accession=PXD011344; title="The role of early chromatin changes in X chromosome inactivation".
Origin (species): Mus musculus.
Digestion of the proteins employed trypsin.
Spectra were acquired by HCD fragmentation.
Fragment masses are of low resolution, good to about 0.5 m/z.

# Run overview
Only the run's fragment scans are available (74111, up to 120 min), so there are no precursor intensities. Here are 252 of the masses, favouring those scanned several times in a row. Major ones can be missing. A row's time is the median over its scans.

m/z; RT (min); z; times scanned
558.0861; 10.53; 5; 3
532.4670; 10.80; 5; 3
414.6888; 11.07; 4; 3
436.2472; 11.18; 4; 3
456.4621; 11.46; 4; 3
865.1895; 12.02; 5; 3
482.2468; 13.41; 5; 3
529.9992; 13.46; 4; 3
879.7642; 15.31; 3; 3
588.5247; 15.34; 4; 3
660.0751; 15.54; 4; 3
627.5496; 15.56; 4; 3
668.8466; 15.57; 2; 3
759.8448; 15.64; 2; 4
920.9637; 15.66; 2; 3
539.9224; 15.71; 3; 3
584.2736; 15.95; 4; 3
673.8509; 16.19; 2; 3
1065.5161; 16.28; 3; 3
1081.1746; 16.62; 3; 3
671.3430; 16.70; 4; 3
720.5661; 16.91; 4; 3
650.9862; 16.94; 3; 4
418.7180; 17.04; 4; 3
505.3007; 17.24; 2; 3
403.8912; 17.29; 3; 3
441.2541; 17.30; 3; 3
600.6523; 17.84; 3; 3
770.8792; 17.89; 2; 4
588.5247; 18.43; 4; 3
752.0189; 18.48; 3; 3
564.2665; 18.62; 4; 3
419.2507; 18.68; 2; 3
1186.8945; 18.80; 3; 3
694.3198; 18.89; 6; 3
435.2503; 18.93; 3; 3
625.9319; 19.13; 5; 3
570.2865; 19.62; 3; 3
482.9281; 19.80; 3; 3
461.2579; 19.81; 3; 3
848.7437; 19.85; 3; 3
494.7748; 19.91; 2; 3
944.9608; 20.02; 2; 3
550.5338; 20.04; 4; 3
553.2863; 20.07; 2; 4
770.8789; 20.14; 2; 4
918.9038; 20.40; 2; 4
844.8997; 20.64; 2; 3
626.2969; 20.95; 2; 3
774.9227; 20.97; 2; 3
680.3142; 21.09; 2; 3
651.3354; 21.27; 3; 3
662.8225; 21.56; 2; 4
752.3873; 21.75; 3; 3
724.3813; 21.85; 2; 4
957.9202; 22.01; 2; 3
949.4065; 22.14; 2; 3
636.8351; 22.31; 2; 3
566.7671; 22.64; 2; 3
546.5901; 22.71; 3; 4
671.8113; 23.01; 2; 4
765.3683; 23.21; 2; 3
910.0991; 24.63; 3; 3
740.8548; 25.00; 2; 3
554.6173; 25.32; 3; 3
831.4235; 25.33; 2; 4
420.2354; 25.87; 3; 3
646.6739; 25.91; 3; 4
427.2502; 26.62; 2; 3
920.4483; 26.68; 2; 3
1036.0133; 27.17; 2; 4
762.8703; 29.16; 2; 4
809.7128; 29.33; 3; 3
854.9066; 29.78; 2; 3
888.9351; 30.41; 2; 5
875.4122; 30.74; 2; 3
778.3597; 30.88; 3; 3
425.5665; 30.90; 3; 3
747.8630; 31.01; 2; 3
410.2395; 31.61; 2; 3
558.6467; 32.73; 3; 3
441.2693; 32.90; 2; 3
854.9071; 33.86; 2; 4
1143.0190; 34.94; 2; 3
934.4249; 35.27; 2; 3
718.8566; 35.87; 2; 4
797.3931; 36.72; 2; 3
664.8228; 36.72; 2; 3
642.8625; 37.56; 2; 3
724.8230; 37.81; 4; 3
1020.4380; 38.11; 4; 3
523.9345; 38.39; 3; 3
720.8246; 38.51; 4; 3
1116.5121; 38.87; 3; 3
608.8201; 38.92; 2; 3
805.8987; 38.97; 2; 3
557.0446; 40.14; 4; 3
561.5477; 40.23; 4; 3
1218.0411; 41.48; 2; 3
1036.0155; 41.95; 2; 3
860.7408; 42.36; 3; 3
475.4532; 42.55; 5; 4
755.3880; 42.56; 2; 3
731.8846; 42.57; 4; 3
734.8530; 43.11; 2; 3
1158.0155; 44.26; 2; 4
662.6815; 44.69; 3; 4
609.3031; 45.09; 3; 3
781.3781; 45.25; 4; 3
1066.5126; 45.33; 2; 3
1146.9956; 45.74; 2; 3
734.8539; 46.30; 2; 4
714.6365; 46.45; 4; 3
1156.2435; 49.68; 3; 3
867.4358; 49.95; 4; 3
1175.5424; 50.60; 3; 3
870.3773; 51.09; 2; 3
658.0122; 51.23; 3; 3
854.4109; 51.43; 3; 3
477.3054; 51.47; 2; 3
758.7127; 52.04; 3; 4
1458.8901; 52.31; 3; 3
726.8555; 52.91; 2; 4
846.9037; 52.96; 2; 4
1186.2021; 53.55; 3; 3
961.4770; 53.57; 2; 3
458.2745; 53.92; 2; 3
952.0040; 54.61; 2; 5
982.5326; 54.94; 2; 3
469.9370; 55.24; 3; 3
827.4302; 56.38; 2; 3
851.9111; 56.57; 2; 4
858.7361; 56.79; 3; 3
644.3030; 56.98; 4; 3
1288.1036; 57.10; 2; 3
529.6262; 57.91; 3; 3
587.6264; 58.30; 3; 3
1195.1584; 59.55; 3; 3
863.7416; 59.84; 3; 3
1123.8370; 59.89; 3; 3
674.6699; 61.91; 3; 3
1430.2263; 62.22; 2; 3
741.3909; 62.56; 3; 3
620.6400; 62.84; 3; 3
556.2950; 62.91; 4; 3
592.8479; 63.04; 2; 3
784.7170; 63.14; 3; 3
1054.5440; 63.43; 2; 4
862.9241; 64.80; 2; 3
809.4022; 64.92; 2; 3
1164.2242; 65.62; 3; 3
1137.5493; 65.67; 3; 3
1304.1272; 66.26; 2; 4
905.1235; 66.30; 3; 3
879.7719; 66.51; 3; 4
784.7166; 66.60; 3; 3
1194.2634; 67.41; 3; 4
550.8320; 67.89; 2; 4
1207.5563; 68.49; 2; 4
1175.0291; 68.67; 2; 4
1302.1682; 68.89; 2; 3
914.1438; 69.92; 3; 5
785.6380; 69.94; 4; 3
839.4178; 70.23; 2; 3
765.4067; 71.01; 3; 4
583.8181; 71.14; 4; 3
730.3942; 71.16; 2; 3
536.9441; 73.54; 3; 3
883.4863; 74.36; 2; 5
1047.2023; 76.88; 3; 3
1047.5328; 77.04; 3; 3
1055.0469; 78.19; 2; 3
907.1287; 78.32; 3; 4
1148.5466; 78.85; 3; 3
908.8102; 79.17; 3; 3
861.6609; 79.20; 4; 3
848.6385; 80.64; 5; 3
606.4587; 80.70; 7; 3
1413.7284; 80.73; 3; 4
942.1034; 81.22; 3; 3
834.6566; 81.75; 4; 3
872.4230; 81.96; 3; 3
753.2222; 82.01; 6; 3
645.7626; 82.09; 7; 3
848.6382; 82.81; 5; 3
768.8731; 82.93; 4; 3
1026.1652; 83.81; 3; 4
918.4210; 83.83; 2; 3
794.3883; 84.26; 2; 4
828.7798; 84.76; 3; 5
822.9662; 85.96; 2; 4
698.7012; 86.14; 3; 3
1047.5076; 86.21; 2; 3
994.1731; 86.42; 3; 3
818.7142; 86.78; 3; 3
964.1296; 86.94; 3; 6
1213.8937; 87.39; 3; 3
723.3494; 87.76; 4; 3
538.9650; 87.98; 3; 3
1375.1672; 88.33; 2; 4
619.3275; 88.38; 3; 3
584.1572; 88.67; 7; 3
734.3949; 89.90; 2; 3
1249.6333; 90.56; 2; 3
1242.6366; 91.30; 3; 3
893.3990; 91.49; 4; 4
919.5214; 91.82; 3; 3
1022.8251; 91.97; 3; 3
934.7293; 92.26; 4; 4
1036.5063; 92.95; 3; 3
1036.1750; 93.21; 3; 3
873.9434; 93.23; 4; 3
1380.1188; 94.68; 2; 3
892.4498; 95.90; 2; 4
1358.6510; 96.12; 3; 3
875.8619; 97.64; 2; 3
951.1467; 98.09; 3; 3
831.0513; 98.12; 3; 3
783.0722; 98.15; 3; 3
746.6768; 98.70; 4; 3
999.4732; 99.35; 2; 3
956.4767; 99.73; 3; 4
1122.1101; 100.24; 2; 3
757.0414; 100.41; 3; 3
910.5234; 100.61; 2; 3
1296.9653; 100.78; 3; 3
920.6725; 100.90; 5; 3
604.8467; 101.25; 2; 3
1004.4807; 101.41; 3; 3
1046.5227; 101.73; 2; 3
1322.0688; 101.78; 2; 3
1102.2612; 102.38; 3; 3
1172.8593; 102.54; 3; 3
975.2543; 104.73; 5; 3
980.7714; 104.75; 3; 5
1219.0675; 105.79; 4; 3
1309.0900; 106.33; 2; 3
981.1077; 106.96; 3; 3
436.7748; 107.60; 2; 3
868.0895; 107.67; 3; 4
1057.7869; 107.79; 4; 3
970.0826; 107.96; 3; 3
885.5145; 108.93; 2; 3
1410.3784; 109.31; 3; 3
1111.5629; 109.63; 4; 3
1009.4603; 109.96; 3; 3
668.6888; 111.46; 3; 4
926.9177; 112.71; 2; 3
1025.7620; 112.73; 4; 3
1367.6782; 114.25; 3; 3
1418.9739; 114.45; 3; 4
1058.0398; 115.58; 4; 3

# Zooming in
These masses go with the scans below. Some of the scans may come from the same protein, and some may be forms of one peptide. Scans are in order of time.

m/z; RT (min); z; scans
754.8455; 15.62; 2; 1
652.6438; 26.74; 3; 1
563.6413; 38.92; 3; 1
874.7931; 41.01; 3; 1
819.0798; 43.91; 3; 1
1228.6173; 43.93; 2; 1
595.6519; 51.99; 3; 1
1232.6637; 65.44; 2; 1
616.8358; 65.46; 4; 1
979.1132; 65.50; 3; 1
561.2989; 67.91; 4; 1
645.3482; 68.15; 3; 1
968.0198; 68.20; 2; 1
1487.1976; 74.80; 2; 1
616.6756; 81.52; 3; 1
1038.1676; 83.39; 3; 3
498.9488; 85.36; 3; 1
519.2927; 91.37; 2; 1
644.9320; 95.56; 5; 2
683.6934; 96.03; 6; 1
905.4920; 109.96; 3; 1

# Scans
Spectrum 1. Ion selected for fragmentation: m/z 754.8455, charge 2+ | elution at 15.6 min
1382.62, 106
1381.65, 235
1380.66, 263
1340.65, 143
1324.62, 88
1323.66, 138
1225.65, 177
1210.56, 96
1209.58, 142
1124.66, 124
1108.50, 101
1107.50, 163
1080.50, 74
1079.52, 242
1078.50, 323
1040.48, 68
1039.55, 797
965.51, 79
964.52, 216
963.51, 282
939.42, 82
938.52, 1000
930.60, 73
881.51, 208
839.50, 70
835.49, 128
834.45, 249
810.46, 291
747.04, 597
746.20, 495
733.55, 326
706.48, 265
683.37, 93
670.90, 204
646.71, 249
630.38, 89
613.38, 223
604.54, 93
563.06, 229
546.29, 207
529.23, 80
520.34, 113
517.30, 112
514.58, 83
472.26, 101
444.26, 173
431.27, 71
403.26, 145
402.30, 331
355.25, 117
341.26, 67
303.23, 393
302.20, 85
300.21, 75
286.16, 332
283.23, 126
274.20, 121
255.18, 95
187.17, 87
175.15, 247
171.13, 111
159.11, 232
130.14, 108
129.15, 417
Call: KGNMDETCIDQVR
Assignment confidence: secure
Source protein: Lysine-rich nucleolar protein 1 (Knop1, Q9Z2Q2)
Annotated peaks:
| m/z | ion |
|---|---|
| 175.15 | y1 |
| 274.20 | y2 |
| 283.23 | b3-NH3 |
| 300.21 | b3 |
| 402.30 | y3 |
| 431.27 | b4 |
| 517.30 | y4 |
| 529.23 | b5-NH3 |
| 546.29 | b5 |
| 613.38 | y5-NH3 |
| 630.38 | y5 |
| 733.55 | y6 |
| 746.20 | prec-H2O^2 |
| 834.45 | y7 |
| 835.49 | y7 isotope |
| 963.51 | y8 |
| 964.52 | y8 isotope |
| 1078.50 | y9 |
| 1079.52 | y9 isotope |
| 1107.50 | b10 |
| 1108.50 | b10 isotope |
| 1209.58 | y10 |
| 1210.56 | y10 isotope |
| 1323.66 | y11 |
| 1324.62 | y11 isotope |
| 1380.66 | y12 |
| 1381.65 | y12 isotope |

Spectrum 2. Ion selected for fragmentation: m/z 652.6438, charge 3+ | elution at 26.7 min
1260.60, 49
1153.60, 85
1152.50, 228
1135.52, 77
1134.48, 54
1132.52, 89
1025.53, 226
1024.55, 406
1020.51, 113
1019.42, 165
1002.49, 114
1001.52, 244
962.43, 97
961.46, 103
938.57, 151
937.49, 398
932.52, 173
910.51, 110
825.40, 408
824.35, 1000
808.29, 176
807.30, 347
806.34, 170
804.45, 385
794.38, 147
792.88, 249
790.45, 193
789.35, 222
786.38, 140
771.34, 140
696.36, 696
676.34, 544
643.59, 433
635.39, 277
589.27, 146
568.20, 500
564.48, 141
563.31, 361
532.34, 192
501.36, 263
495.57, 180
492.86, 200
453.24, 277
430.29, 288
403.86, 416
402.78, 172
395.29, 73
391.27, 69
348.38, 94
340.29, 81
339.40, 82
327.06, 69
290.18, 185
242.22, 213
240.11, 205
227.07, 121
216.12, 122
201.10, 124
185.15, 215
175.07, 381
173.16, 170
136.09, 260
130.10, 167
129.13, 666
Call: KSSEMLQQSLQQDYDR
Assignment confidence: secure
Source protein: Lysine-rich nucleolar protein 1 (Knop1, Q9Z2Q2)
Annotated peaks:
| m/z | ion |
|---|---|
| 136.09 | Imm-Y |
| 175.07 | y1 |
| 216.12 | b2 |
| 290.18 | y2 |
| 402.78 | b7^2 |
| 453.24 | y3 |
| 501.36 | b9-H2O^2 |
| 563.31 | b5 |
| 564.48 | b5 isotope |
| 568.20 | y4 |
| 676.34 | b6 |
| 696.36 | y5 |
| 786.38 | b7-H2O |
| 804.45 | b7 |
| 806.34 | y6-H2O |
| 824.35 | y6 |
| 825.40 | y6 isotope |
| 932.52 | b8 |
| 937.49 | y7 |
| 938.57 | y7 isotope |
| 1001.52 | b9-H2O |
| 1002.49 | b9-H2O isotope |
| 1019.42 | b9 |
| 1020.51 | b9 isotope |
| 1024.55 | y8 |
| 1025.53 | y8 isotope |
| 1132.52 | b10 |
| 1134.48 | y9-H2O |
| 1135.52 | y9-NH3 |
| 1152.50 | y9 |
| 1153.60 | y9 isotope |
| 1260.60 | b11 |

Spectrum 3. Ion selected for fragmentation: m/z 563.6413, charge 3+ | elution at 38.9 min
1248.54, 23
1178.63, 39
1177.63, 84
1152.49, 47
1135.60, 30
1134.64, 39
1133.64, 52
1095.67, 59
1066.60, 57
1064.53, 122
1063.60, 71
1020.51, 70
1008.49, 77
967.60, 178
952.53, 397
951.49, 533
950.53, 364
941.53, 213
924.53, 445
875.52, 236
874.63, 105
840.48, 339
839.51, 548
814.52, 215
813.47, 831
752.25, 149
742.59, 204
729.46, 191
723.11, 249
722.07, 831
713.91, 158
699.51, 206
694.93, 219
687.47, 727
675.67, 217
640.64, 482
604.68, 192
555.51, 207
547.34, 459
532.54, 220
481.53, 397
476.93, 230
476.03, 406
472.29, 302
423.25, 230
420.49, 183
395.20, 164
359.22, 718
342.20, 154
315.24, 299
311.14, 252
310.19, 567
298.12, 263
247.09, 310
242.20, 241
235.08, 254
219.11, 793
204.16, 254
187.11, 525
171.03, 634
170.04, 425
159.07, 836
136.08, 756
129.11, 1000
Call: DMYALKKPYGVLYK
Assignment confidence: secure
Source protein: Ribosome production factor 2 homolog (Rpf2, Q9JJ80)
Annotated peaks:
| m/z | ion |
|---|---|
| 129.11 | y1-H2O |
| 136.08 | Imm-Y |
| 219.11 | a2 |
| 247.09 | b2 |
| 310.19 | y2 |
| 420.49 | y7^2 |
| 423.25 | y3 |
| 640.64 | y11^2 |
| 722.07 | y12^2 |
| 742.59 | y6 |
| 839.51 | y7 |
| 840.48 | y7 isotope |
| 967.60 | y8 |
| 1095.67 | y9 |

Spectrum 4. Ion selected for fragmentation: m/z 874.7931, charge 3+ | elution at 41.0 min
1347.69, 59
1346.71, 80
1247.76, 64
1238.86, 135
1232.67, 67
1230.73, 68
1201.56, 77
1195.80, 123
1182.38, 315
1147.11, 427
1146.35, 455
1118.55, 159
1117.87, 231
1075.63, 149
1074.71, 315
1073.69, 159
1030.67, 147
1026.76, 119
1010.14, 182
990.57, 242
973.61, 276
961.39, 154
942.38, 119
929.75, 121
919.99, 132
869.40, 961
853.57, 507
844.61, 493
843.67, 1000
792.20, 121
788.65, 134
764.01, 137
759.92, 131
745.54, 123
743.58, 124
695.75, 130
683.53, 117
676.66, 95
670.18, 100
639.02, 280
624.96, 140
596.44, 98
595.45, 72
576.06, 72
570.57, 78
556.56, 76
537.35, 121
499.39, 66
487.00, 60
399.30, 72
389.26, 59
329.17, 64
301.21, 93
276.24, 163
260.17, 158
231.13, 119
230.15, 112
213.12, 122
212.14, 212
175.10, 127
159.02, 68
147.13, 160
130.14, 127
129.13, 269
Call: RLEQEKELLHNQNSWLNTELK
Assignment confidence: secure
Source protein: Nucleoprotein TPR (Tpr, F6ZDS4)
Annotated peaks:
| m/z | ion |
|---|---|
| 129.13 | a1 or y1-H2O |
| 147.13 | y1 |
| 159.02 | Imm-W |
| 260.17 | y2 |
| 329.17 | b5^2 |
| 389.26 | y3 |
| 399.30 | b3 |
| 499.39 | a4 |
| 639.02 | b10^2 |
| 695.75 | b11^2 |
| 745.54 | b18^3 |
| 759.92 | b12^2 |
| 788.65 | b19^3 |
| 919.99 | y15^2 |
| 990.57 | y8 |
| 1010.14 | b16^2 |
| 1026.76 | b8 |
| 1117.87 | b18^2 |
| 1182.38 | b19^2 |
| 1232.67 | y10 |
| 1238.86 | b20^2 |
| 1346.71 | y11 |
| 1347.69 | y11 isotope |

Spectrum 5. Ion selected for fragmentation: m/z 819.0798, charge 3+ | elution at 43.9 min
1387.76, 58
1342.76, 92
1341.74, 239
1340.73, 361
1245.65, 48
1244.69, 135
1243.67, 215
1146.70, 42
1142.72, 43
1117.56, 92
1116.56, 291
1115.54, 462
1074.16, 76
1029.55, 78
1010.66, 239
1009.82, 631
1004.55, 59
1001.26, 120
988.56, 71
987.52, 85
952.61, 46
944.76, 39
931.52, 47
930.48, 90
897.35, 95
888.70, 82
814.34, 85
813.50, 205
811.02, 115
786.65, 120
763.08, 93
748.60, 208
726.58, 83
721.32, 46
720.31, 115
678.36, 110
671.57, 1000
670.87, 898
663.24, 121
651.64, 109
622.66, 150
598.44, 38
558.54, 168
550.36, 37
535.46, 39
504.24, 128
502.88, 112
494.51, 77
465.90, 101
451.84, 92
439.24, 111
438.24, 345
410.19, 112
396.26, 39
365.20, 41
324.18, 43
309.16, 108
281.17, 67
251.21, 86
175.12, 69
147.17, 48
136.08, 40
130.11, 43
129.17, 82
Call: GGGHEPQGPLGQPPEEELERLTK
Assignment confidence: secure
Source protein: Thyroid receptor-interacting protein 6 (Trip6, Q9Z1Y4)
Annotated peaks:
| m/z | ion |
|---|---|
| 129.17 | y1-H2O |
| 147.17 | y1 |
| 281.17 | a4 |
| 309.16 | b4 |
| 410.19 | a5 |
| 438.24 | b5 |
| 439.24 | b5 isotope |
| 465.90 | b10^2 |
| 494.51 | b11^2 |
| 558.54 | b12^2 |
| 663.24 | b7 |
| 670.87 | y11^2 |
| 720.31 | b8 |
| 721.32 | b8 isotope |
| 811.02 | y14-H2O^2 |
| 930.48 | b10 |
| 931.52 | b10 isotope |
| 987.52 | b11 |
| 1009.82 | y18^2 |
| 1074.16 | y19^2 |
| 1115.54 | b12 |
| 1116.56 | b12 isotope |
| 1142.72 | y20^2 |
| 1146.70 | y9 |
| 1243.67 | y10 |
| 1244.69 | y10 isotope |
| 1340.73 | y11 |
| 1341.74 | y11 isotope |

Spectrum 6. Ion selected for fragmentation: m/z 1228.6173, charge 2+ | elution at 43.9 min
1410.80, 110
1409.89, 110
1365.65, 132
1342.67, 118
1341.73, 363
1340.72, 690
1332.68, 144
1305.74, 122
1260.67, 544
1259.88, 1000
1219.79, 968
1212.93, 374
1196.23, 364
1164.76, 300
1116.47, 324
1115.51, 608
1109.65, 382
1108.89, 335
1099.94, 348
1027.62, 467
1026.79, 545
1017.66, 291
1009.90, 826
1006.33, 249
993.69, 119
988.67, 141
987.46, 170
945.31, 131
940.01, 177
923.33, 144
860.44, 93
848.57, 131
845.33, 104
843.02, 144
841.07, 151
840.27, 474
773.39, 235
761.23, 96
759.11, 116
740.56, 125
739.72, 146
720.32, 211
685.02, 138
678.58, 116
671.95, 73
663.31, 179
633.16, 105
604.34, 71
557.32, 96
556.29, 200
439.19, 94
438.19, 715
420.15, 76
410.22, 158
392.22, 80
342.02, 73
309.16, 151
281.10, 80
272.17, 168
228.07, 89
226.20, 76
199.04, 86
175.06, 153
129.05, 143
Call: GGGHEPQGPLGQPPEEELERLTK picked at isotope +1
Assignment confidence: probable
Source protein: Thyroid receptor-interacting protein 6 (Trip6, Q9Z1Y4)
Annotated peaks:
| m/z | ion |
|---|---|
| 129.05 | y1-H2O |
| 281.10 | a4 |
| 309.16 | b4 |
| 410.22 | a5 |
| 420.15 | b5-H2O |
| 438.19 | b5 |
| 439.19 | b5 isotope |
| 663.31 | b7 |
| 720.32 | b8 |
| 987.46 | b11 |
| 1009.90 | y18^2 |
| 1017.66 | y8 |
| 1115.51 | b12 |
| 1116.47 | b12 isotope |
| 1340.72 | y11 |
| 1341.73 | y11 isotope |

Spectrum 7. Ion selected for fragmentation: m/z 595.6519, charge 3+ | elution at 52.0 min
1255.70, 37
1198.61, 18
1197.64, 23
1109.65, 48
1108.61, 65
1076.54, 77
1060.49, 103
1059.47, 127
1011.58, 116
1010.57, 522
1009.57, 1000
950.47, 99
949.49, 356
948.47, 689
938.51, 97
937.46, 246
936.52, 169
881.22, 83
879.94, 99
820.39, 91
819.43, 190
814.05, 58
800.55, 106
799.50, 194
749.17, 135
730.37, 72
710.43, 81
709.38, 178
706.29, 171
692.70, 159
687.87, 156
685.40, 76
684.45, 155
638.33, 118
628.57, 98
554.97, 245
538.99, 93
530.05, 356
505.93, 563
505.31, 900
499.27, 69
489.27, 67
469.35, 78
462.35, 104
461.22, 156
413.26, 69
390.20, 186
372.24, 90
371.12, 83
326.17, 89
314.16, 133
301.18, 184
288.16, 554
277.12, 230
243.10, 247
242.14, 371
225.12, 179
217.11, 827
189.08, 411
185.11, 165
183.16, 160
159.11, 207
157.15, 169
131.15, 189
Call: SEALEFVPIDSPKAPGK
Assignment confidence: secure
Source protein: Lysine-rich nucleolar protein 1 (Knop1, Q9Z2Q2)
Annotated peaks:
| m/z | ion |
|---|---|
| 189.08 | a2 |
| 217.11 | b2 |
| 288.16 | b3 |
| 301.18 | y3 |
| 372.24 | y4 |
| 505.31 | y10^2 |
| 554.97 | y11^2 |
| 628.57 | y12^2 |
| 684.45 | y7 |
| 685.40 | y7 isotope |
| 692.70 | y13^2 |
| 799.50 | y8 |
| 800.55 | y8 isotope |
| 1009.57 | y10 |
| 1010.57 | y10 isotope |
| 1108.61 | y11 |
| 1109.65 | y11 isotope |
| 1255.70 | y12 |

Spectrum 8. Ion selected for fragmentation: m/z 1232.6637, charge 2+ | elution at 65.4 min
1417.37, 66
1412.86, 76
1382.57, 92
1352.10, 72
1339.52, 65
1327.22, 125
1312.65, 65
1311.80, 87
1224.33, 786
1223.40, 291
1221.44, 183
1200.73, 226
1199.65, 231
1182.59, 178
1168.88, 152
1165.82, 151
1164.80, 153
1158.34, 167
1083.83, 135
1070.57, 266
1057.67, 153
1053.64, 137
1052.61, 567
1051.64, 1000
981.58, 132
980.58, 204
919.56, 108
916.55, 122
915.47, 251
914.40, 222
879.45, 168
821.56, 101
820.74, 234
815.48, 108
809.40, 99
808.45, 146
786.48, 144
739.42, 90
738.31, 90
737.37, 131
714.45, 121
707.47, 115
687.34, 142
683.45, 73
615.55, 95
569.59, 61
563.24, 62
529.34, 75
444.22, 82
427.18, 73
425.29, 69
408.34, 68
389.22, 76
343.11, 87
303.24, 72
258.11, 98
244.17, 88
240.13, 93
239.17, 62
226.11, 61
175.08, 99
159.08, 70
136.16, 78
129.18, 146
Call: KGIQFLVEHELLQNTPEEIAR
Assignment confidence: secure
Source protein: Cytohesin-2 (Cyth2, P63034)
Annotated peaks:
| m/z | ion |
|---|---|
| 175.08 | y1 |
| 427.18 | b4 |
| 687.34 | b6 |
| 714.45 | y6 |
| 786.48 | b7 |
| 815.48 | y7 |
| 915.47 | b8 |
| 916.55 | b8 isotope |
| 1057.67 | y9 |
| 1083.83 | y18^2 |
| 1168.88 | y20^2 |
| 1412.86 | y12 |

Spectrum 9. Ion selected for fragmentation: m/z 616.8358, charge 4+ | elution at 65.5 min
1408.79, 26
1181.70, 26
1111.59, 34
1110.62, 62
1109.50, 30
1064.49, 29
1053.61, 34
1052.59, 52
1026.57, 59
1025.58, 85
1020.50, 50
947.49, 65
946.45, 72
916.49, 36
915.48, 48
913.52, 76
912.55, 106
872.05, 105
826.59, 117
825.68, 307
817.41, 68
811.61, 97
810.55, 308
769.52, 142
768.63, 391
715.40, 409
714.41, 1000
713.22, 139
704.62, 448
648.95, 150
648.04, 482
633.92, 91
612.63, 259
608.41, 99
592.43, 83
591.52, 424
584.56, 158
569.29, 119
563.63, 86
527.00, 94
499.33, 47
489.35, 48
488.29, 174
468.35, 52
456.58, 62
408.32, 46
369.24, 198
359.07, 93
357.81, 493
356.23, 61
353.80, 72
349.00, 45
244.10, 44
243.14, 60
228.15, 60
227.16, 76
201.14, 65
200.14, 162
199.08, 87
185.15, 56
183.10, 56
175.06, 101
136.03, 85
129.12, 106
Call: KGIQFLVEHELLQNTPEEIAR
Assignment confidence: secure
Source protein: Cytohesin-2 (Cyth2, P63034)
Annotated peaks:
| m/z | ion |
|---|---|
| 175.06 | y1 |
| 357.81 | y6^2 |
| 359.07 | y3 |
| 408.32 | y7^2 |
| 488.29 | y4 |
| 489.35 | y4 isotope |
| 527.00 | b9^2 |
| 584.56 | b15^3 |
| 591.52 | b10^2 |
| 612.63 | prec-H2O^4 |
| 648.04 | b11^2 |
| 704.62 | b12^2 |
| 714.41 | y6 |
| 715.40 | y6 isotope |
| 768.63 | b13^2 |
| 825.68 | b14^2 |
| 912.55 | y8-NH3 |
| 913.52 | y8-NH3 isotope |
| 1052.59 | b9 |
| 1181.70 | b10 |

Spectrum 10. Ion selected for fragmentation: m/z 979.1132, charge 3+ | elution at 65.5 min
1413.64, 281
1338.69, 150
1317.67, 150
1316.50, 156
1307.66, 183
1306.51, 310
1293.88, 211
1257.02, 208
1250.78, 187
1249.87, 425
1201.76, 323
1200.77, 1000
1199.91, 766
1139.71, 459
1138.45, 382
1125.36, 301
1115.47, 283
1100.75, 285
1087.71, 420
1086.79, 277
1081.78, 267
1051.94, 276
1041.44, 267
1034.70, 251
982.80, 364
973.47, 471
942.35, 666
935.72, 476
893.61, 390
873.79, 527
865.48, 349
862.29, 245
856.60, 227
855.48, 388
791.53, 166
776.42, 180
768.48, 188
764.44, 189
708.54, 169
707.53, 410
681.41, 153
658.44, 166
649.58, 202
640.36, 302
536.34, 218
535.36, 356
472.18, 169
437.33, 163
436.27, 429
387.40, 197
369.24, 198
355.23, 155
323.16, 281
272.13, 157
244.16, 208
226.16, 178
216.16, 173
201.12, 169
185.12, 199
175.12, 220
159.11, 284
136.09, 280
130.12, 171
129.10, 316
Call: WSLASLPSSGYGTNTPSSTVSSSCSSQEK
Assignment confidence: probable
Source protein: Microtubule-associated serine/threonine-protein kinase 2 (Mast2, Q60592) (or a close relative)
Annotated peaks:
| m/z | ion |
|---|---|
| 129.10 | y1-H2O |
| 136.09 | Imm-Y |
| 159.11 | Imm-W |
| 369.24 | b3-H2O |
| 387.40 | b3 |
| 640.36 | b6-H2O |
| 658.44 | b6 |
| 681.41 | y6 |
| 707.53 | y14^2 |
| 768.48 | y7 |
| 855.48 | y8 |
| 856.60 | y8 isotope |
| 865.48 | y17^2 |
| 893.61 | y18^2 |
| 942.35 | y9 |
| 973.47 | prec-H2O^3 |
| 1041.44 | y10 |
| 1139.71 | y23^2 |
| 1316.50 | y13 |
| 1317.67 | y13 isotope |
| 1413.64 | y14 |

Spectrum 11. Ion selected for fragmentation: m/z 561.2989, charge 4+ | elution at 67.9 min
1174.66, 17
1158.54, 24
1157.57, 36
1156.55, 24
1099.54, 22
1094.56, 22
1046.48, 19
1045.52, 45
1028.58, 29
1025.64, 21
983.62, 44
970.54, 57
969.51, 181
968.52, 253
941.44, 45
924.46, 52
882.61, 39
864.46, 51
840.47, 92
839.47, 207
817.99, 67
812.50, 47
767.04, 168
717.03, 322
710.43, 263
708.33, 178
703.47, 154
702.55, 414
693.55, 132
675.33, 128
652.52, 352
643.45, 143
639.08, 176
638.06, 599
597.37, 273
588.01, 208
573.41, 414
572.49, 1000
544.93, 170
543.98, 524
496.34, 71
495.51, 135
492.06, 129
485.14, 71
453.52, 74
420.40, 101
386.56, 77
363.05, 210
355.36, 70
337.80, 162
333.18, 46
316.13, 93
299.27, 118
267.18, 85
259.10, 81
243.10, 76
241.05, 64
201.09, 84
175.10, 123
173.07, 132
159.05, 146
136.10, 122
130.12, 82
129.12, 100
Call: TPRIELEEMGPSLDLVMRR
Assignment confidence: secure
Source protein: Ribosome production factor 2 homolog (Rpf2, Q9JJ80)
Annotated peaks:
| m/z | ion |
|---|---|
| 175.10 | y1 |
| 299.27 | b5^2 |
| 337.80 | y5^2 |
| 355.36 | b3 |
| 363.05 | y9^3 |
| 420.40 | b7^2 |
| 495.51 | y8^2 |
| 543.98 | y9^2 |
| 572.49 | y10^2 |
| 597.37 | b5 |
| 638.06 | y11^2 |
| 693.55 | y12-H2O^2 or b6-NH3 |
| 702.55 | y12^2 |
| 710.43 | b6 |
| 767.04 | y13^2 |
| 839.47 | b7 |
| 840.47 | b7 isotope |
| 968.52 | b8 |
| 969.51 | b8 isotope |
| 1025.64 | b18-H2O^2 |
| 1099.54 | b9 |
| 1156.55 | b10 |

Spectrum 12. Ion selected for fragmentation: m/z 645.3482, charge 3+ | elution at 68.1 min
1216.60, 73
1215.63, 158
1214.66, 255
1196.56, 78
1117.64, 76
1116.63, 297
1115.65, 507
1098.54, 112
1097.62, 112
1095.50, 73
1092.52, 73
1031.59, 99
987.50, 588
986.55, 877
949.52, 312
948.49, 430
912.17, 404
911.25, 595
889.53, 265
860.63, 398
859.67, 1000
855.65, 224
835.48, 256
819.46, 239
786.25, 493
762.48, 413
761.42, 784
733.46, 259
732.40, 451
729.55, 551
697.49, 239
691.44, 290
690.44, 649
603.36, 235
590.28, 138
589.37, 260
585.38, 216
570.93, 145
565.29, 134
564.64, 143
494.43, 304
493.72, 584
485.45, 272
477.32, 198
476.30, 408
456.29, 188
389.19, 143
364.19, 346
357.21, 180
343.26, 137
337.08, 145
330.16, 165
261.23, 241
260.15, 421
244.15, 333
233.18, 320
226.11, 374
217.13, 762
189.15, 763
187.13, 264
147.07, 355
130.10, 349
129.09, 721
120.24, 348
Call: LCFLDKVEPQATISEIK
Assignment confidence: secure
Source protein: Very-long-chain enoyl-CoA reductase (Tecr, Q9CY27)
Annotated peaks:
| m/z | ion |
|---|---|
| 120.24 | Imm-F |
| 129.09 | y1-H2O |
| 147.07 | y1 |
| 189.15 | a2 |
| 217.13 | b2 |
| 260.15 | y2 |
| 364.19 | b3 |
| 389.19 | y3 |
| 476.30 | y4 |
| 493.72 | y9^2 |
| 589.37 | y5 |
| 690.44 | y6 |
| 691.44 | y6 isotope |
| 729.55 | y13^2 |
| 761.42 | y7 |
| 762.48 | y7 isotope |
| 786.25 | y14^2 |
| 819.46 | b7 |
| 859.67 | y15^2 |
| 889.53 | y8 |
| 911.25 | y16^2 |
| 948.49 | b8 |
| 949.52 | b8 isotope |
| 986.55 | y9 |
| 987.50 | y9 isotope |
| 1097.62 | y10-H2O |
| 1115.65 | y10 |
| 1116.63 | y10 isotope |
| 1196.56 | y11-H2O |
| 1214.66 | y11 |
| 1215.63 | y11 isotope |

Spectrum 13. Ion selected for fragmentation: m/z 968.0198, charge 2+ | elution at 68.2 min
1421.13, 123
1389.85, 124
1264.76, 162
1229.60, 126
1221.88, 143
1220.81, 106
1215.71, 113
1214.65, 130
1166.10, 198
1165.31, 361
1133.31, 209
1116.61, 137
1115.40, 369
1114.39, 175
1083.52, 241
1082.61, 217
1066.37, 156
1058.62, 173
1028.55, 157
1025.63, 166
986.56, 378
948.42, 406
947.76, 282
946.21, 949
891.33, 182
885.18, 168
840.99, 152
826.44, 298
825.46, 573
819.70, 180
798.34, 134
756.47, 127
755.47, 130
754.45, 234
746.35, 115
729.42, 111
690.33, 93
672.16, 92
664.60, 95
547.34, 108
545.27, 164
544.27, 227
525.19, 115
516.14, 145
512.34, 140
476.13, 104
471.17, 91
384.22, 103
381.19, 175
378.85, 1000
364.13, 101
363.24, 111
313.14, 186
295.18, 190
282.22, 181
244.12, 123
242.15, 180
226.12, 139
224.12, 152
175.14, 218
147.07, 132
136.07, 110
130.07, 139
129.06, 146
Call: LCFLDKVEPQATISEIK picked at isotope +1
Assignment confidence: secure
Source protein: Very-long-chain enoyl-CoA reductase (Tecr, Q9CY27)
Annotated peaks:
| m/z | ion |
|---|---|
| 129.06 | y1-H2O |
| 147.07 | y1 |
| 242.15 | y2-H2O |
| 476.13 | y4 |
| 690.33 | y6 |
| 729.42 | y13^2 |
| 948.42 | b8 |
| 986.56 | y9 |
| 1028.55 | b9-NH3 |
| 1115.40 | y10 |
| 1214.65 | y11 |
| 1215.71 | y11 isotope |

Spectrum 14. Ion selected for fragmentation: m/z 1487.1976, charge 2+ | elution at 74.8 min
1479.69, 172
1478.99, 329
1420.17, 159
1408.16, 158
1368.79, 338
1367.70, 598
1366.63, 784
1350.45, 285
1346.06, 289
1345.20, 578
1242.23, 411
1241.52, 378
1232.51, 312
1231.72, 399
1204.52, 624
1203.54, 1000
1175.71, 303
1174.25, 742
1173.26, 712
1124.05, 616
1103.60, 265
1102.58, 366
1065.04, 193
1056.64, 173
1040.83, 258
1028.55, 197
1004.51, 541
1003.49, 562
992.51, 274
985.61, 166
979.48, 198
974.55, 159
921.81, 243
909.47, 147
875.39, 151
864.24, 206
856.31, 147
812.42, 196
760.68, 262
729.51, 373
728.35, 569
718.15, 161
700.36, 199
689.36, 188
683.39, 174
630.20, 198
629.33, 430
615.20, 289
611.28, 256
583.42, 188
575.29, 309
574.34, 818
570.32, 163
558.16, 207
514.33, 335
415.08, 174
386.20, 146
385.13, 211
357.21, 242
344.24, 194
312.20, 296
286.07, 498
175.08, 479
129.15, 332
Call: GLDVEDVKFVINYDYPNSSEDYVHR
Assignment confidence: secure
Source protein: Probable ATP-dependent RNA helicase DDX17 (Ddx17, Q501J6)
Annotated peaks:
| m/z | ion |
|---|---|
| 175.08 | y1 |
| 286.07 | b3 |
| 312.20 | y2 |
| 357.21 | a4 |
| 385.13 | b4 |
| 514.33 | b5 |
| 574.34 | y4 |
| 575.29 | y4 isotope |
| 611.28 | b6-H2O |
| 629.33 | b6 |
| 630.20 | b6 isotope |
| 689.36 | y5 |
| 700.36 | a7 |
| 728.35 | b7 |
| 856.31 | b8 |
| 992.51 | y8 |
| 1003.49 | b9 |
| 1102.58 | b10 |
| 1103.60 | b10 isotope |
| 1173.26 | y19^2 |
| 1203.54 | y10 |
| 1204.52 | y10 isotope |
| 1366.63 | y11 |
| 1367.70 | y11 isotope |

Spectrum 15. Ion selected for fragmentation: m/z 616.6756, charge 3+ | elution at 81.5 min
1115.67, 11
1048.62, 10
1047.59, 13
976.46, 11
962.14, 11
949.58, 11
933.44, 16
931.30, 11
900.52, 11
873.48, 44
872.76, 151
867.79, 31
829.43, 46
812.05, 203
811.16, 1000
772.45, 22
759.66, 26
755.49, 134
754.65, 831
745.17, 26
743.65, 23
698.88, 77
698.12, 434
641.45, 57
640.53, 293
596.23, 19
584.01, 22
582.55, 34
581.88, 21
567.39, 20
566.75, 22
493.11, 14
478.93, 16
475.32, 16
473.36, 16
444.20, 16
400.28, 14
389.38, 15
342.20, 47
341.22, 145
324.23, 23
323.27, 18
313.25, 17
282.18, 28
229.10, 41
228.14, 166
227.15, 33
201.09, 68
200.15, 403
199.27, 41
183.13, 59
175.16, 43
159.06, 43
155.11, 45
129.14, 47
Call: NLLIDFFRGPTVSNVR
Assignment confidence: secure
Source protein: Ribosome production factor 2 homolog (Rpf2, Q9JJ80)
Annotated peaks:
| m/z | ion |
|---|---|
| 175.16 | y1 |
| 200.15 | a2 |
| 228.14 | b2 |
| 324.23 | b3-NH3 |
| 341.22 | b3 |
| 566.75 | y10^2 |
| 640.53 | y11^2 |
| 698.12 | y12^2 |
| 754.65 | y13^2 |
| 772.45 | y7 |
| 811.16 | y14^2 |
| 829.43 | y8 |
| 867.79 | y15^2 |

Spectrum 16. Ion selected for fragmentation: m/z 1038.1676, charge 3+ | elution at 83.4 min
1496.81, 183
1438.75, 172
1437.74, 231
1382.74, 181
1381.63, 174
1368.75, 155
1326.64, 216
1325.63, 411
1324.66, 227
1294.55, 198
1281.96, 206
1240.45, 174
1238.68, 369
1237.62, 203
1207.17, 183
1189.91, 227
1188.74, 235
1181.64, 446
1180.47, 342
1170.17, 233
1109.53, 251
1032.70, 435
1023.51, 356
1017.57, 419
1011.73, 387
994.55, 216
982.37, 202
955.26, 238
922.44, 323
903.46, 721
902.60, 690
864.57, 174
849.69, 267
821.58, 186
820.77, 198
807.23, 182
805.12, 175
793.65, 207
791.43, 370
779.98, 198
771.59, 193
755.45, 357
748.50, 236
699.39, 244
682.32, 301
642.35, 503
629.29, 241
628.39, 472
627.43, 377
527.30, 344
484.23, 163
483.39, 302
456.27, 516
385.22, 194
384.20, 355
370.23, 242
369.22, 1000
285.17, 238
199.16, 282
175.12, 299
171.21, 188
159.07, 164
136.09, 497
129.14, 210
Call: VVANVSEPETQYSVLNSNDYFIDASPPR picked at isotope +1
Assignment confidence: favoured
Alternatives: VVANVSEPETQYSVLN[+0.9840]SNDYFIDASPPR - outside chance
Source protein: Lysine-rich nucleolar protein 1 (Knop1, Q9Z2Q2)
Annotated peaks for the leading candidate:
| m/z | ion |
|---|---|
| 136.09 | Imm-Y |
| 171.21 | a2 |
| 175.12 | y1 |
| 199.16 | b2 |
| 369.22 | y3 |
| 370.23 | y3 isotope |
| 384.20 | b4 |
| 456.27 | y4 |
| 483.39 | b5 |
| 527.30 | y5 |
| 642.35 | y6 |
| 682.32 | b7-NH3 |
| 699.39 | b7 |
| 748.50 | y13^2 |
| 755.45 | y7 |
| 805.12 | y14^2 |
| 902.60 | y8 |
| 1170.17 | b21-H2O^2 |
| 1180.47 | y10 |
| 1207.17 | y21^2 |
| 1294.55 | y11 |
| 1381.63 | y12 |
| 1382.74 | y12 isotope |

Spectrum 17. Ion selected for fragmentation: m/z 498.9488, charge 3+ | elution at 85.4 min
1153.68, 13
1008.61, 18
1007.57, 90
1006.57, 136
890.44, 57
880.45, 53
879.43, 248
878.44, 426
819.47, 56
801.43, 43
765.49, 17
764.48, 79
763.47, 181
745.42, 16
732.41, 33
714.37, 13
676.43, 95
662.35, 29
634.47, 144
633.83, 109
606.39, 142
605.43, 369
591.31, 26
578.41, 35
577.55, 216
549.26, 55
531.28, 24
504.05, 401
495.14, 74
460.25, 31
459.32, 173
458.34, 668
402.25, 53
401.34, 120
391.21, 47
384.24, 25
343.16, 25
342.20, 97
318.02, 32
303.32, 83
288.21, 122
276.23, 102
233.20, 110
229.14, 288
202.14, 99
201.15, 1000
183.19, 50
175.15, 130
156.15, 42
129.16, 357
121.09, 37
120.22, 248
Call: DLLFKDSAFGLLR
Assignment confidence: secure
Source protein: Serotransferrin (Tf, Q921I1)
Annotated peaks:
| m/z | ion |
|---|---|
| 120.22 | Imm-F |
| 175.15 | y1 |
| 201.15 | a2 |
| 229.14 | b2 |
| 288.21 | y2 |
| 303.32 | y5^2 |
| 342.20 | b3 |
| 384.24 | y3-NH3 |
| 401.34 | y3 |
| 458.34 | y4 |
| 459.32 | y4 isotope |
| 504.05 | y9^2 |
| 577.55 | y10^2 |
| 605.43 | y5 |
| 606.39 | y5 isotope |
| 633.83 | y11^2 |
| 676.43 | y6 |
| 714.37 | b6-H2O |
| 732.41 | b6 |
| 763.47 | y7 |
| 764.48 | y7 isotope |
| 801.43 | b7-H2O |
| 819.47 | b7 |
| 878.44 | y8 |
| 879.43 | y8 isotope |
| 890.44 | b8 |
| 1006.57 | y9 |
| 1007.57 | y9 isotope |
| 1153.68 | y10 |

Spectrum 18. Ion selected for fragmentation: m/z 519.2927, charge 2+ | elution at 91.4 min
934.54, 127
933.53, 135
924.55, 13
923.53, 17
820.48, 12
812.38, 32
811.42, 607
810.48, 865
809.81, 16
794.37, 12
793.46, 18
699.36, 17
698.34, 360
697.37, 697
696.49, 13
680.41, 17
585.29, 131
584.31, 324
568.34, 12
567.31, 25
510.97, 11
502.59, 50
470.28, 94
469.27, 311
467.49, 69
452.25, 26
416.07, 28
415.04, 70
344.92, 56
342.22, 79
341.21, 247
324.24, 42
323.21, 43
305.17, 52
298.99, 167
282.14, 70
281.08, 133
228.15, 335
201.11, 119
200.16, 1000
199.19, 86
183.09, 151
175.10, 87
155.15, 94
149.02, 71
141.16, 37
Relative to scan 15, this peptide measures about 810.43 Da lighter. Recurring here: that scan's b2, b3 and y1.
Call: NLLIDFFR
Assignment confidence: secure
Source protein: Ribosome production factor 2 homolog (Rpf2, Q9JJ80)
Annotated peaks:
| m/z | ion |
|---|---|
| 175.10 | y1 |
| 200.16 | a2 |
| 228.15 | b2 |
| 305.17 | y2-NH3 |
| 323.21 | b3-H2O |
| 341.21 | b3 |
| 452.25 | y3-NH3 |
| 469.27 | y3 |
| 470.28 | y3 isotope |
| 567.31 | y4-NH3 |
| 568.34 | y4-NH3 isotope |
| 584.31 | y4 |
| 585.29 | y4 isotope |
| 697.37 | y5 |
| 698.34 | y5 isotope |
| 810.48 | y6 |

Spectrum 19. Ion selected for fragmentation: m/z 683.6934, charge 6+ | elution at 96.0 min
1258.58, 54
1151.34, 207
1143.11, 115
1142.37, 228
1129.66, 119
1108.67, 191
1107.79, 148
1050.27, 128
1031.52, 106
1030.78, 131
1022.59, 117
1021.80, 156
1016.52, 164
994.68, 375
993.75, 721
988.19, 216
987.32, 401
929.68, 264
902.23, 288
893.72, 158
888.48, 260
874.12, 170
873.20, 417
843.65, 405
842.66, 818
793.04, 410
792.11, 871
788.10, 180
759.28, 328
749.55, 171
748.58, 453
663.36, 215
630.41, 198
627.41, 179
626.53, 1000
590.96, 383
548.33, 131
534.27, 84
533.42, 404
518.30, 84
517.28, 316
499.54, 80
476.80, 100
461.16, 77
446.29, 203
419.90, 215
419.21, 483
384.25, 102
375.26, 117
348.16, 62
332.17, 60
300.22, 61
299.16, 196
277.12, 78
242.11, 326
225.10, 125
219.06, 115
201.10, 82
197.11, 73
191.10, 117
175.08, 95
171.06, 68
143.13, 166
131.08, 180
Call: LQGLPPDRGIIRPGSLDAEIDSLTSMLADLDGGRSHAPR
Assignment confidence: probable
Source protein: Thyroid receptor-interacting protein 6 (Trip6, Q9Z1Y4)
Annotated peaks:
| m/z | ion |
|---|---|
| 175.08 | y1 |
| 225.10 | b2-NH3 |
| 242.11 | b2 |
| 299.16 | b3 |
| 384.25 | a4 |
| 419.21 | y8^2 |
| 476.80 | y9^2 |
| 533.42 | y10^2 |
| 590.96 | y11^2 |
| 626.53 | y12^2 |
| 748.58 | y14^2 |
| 792.11 | y15^2 |
| 842.66 | y16^2 |
| 893.72 | b17^2 |
| 993.75 | b19^2 |
| 1050.27 | b20^2 |
| 1107.79 | b21^2 |
| 1151.34 | b22^2 |
| 1258.58 | b24^2 |

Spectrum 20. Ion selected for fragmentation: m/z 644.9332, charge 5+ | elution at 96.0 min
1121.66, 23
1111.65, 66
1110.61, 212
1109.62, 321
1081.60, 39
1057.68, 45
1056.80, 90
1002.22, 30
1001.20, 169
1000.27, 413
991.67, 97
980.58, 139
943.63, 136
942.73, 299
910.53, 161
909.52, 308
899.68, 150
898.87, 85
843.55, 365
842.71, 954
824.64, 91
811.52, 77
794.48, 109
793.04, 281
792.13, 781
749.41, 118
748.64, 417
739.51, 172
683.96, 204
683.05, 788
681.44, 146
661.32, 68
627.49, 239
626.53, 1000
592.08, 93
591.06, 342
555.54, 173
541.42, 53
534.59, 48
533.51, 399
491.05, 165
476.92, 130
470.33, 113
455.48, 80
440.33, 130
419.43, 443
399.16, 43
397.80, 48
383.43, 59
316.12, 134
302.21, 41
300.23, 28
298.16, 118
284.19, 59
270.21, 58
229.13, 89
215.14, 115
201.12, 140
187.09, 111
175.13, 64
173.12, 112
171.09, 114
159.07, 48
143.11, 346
Compared with scan 19, the neutral mass is about 876.49 Da lighter. Recurring here: scan 19's y8^2, y9^2, y10^2, y11^2, y12^2, y14^2, y15^2 and y16^2. Moved by the same mass, divided by the ion's charge: scan 19's b17^2 to 455.48 (b9^2 here), b19^2 to 555.54 (b11^2 here).
Call: GIIRPGSLDAEIDSLTSMLADLDGGRSHAPR
Assignment confidence: secure
Source protein: Thyroid receptor-interacting protein 6 (Trip6, Q9Z1Y4)
Annotated peaks:
| m/z | ion |
|---|---|
| 143.11 | a2 |
| 171.09 | b2 |
| 175.13 | y1 |
| 284.19 | b3 |
| 397.80 | b8^2 |
| 419.43 | y8^2 |
| 440.33 | b4 |
| 455.48 | b9^2 |
| 476.92 | y9^2 |
| 491.05 | b10^2 |
| 533.51 | y10^2 |
| 555.54 | b11^2 |
| 591.06 | y11^2 |
| 626.53 | y12^2 |
| 681.44 | b7 |
| 683.05 | y13^2 |
| 748.64 | y14^2 |
| 792.13 | y15^2 |
| 794.48 | b8 |
| 842.71 | y16^2 |
| 898.87 | y17^2 |
| 909.52 | b9 |
| 910.53 | b9 isotope |
| 942.73 | y18^2 |
| 980.58 | b10 |
| 1000.27 | y19^2 |
| 1056.80 | y20^2 |
| 1081.60 | a11 |
| 1109.62 | b11 |
| 1110.61 | b11 isotope |

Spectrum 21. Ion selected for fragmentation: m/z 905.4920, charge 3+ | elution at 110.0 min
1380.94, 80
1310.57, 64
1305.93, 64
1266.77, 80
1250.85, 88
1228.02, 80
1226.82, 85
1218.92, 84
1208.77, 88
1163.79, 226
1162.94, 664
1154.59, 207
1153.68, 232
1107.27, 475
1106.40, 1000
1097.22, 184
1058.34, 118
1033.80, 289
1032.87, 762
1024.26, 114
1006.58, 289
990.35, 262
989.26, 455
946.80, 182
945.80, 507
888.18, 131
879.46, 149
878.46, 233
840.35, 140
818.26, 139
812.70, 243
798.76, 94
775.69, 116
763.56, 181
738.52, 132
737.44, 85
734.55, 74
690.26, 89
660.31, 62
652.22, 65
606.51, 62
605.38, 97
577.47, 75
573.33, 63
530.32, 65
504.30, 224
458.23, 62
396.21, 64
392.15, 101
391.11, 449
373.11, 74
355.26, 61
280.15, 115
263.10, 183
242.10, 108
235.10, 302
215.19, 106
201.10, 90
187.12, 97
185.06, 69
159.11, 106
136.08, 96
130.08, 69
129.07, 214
Compared with scan 17, this peptide measures about 1219.63 Da heavier. Shared peaks include that scan's y4, y5, y7, y8, y9, y10 and y10^2.
Call: DFQLFSSPLGKDLLFKDSAFGLLR
Assignment confidence: secure
Source protein: Serotransferrin (Tf, Q921I1)
Annotated peaks:
| m/z | ion |
|---|---|
| 201.10 | y3^2 |
| 235.10 | a2 |
| 263.10 | b2 |
| 373.11 | b3-H2O |
| 391.11 | b3 |
| 392.15 | b3 isotope |
| 458.23 | y4 |
| 504.30 | b4 |
| 577.47 | y10^2 |
| 605.38 | y5 |
| 690.26 | y12^2 |
| 763.56 | y7 |
| 775.69 | y21^3 |
| 818.26 | y22^3 |
| 840.35 | y15^2 |
| 878.46 | y8 |
| 879.46 | y8 isotope |
| 888.18 | y16-H2O^2 |
| 945.80 | y17^2 |
| 989.26 | y18^2 |
| 1006.58 | y9 |
| 1032.87 | y19^2 |
| 1097.22 | y20-H2O^2 |
| 1106.40 | y20^2 |
| 1153.68 | y10 |
| 1154.59 | y10 isotope |
| 1162.94 | y21^2 |
| 1226.82 | y22^2 |
| 1266.77 | y11 |

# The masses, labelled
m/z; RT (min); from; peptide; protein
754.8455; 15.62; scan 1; KGNMDETCIDQVR; Knop1
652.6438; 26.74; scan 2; KSSEMLQQSLQQDYDR; Knop1
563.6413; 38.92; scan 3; DMYALKKPYGVLYK; Rpf2
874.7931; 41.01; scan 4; RLEQEKELLHNQNSWLNTELK; Tpr
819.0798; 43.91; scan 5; GGGHEPQGPLGQPPEEELERLTK; Trip6
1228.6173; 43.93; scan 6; GGGHEPQGPLGQPPEEELERLTK picked at isotope +1; Trip6
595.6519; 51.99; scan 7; SEALEFVPIDSPKAPGK; Knop1
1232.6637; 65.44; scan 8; KGIQFLVEHELLQNTPEEIAR; Cyth2
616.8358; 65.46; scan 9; KGIQFLVEHELLQNTPEEIAR; Cyth2
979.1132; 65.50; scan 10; WSLASLPSSGYGTNTPSSTVSSSCSSQEK; Mast2 (or a close relative)
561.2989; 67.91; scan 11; TPRIELEEMGPSLDLVMRR; Rpf2
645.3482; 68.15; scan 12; LCFLDKVEPQATISEIK; Tecr
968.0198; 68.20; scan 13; LCFLDKVEPQATISEIK picked at isotope +1; Tecr
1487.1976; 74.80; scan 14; GLDVEDVKFVINYDYPNSSEDYVHR; Ddx17
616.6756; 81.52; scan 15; NLLIDFFRGPTVSNVR; Rpf2
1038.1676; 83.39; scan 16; VVANVSEPETQYSVLNSNDYFIDASPPR picked at isotope +1 (uncertain); Knop1
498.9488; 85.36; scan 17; DLLFKDSAFGLLR; Tf
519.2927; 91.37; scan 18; NLLIDFFR; Rpf2
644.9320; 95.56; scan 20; GIIRPGSLDAEIDSLTSMLADLDGGRSHAPR; Trip6
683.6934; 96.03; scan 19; LQGLPPDRGIIRPGSLDAEIDSLTSMLADLDGGRSHAPR; Trip6
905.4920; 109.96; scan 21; DFQLFSSPLGKDLLFKDSAFGLLR; Tf

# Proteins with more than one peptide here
- Scans 1, 2, 7 and 16: 4 peptides of Lysine-rich nucleolar protein 1 (Knop1, Q9Z2Q2). These scans cover residues 27-54, 251-267, 323-335 and 427-442 of its 478 residues.
- Scans 3, 11, 15 and 18: 4 peptides of Ribosome production factor 2 homolog (Rpf2, Q9JJ80). These scans cover residues 51-64, 161-176 and 209-227 of its 306 residues.
- Scans 5, 6, 19 and 20: 3 peptides of Thyroid receptor-interacting protein 6 (Trip6, Q9Z1Y4). These scans cover residues 78-116 and 243-265 of its 480 residues.
- Scans 17 and 21: 2 peptides of Serotransferrin (Tf, Q921I1). These scans cover residues 300-323 of its 697 residues.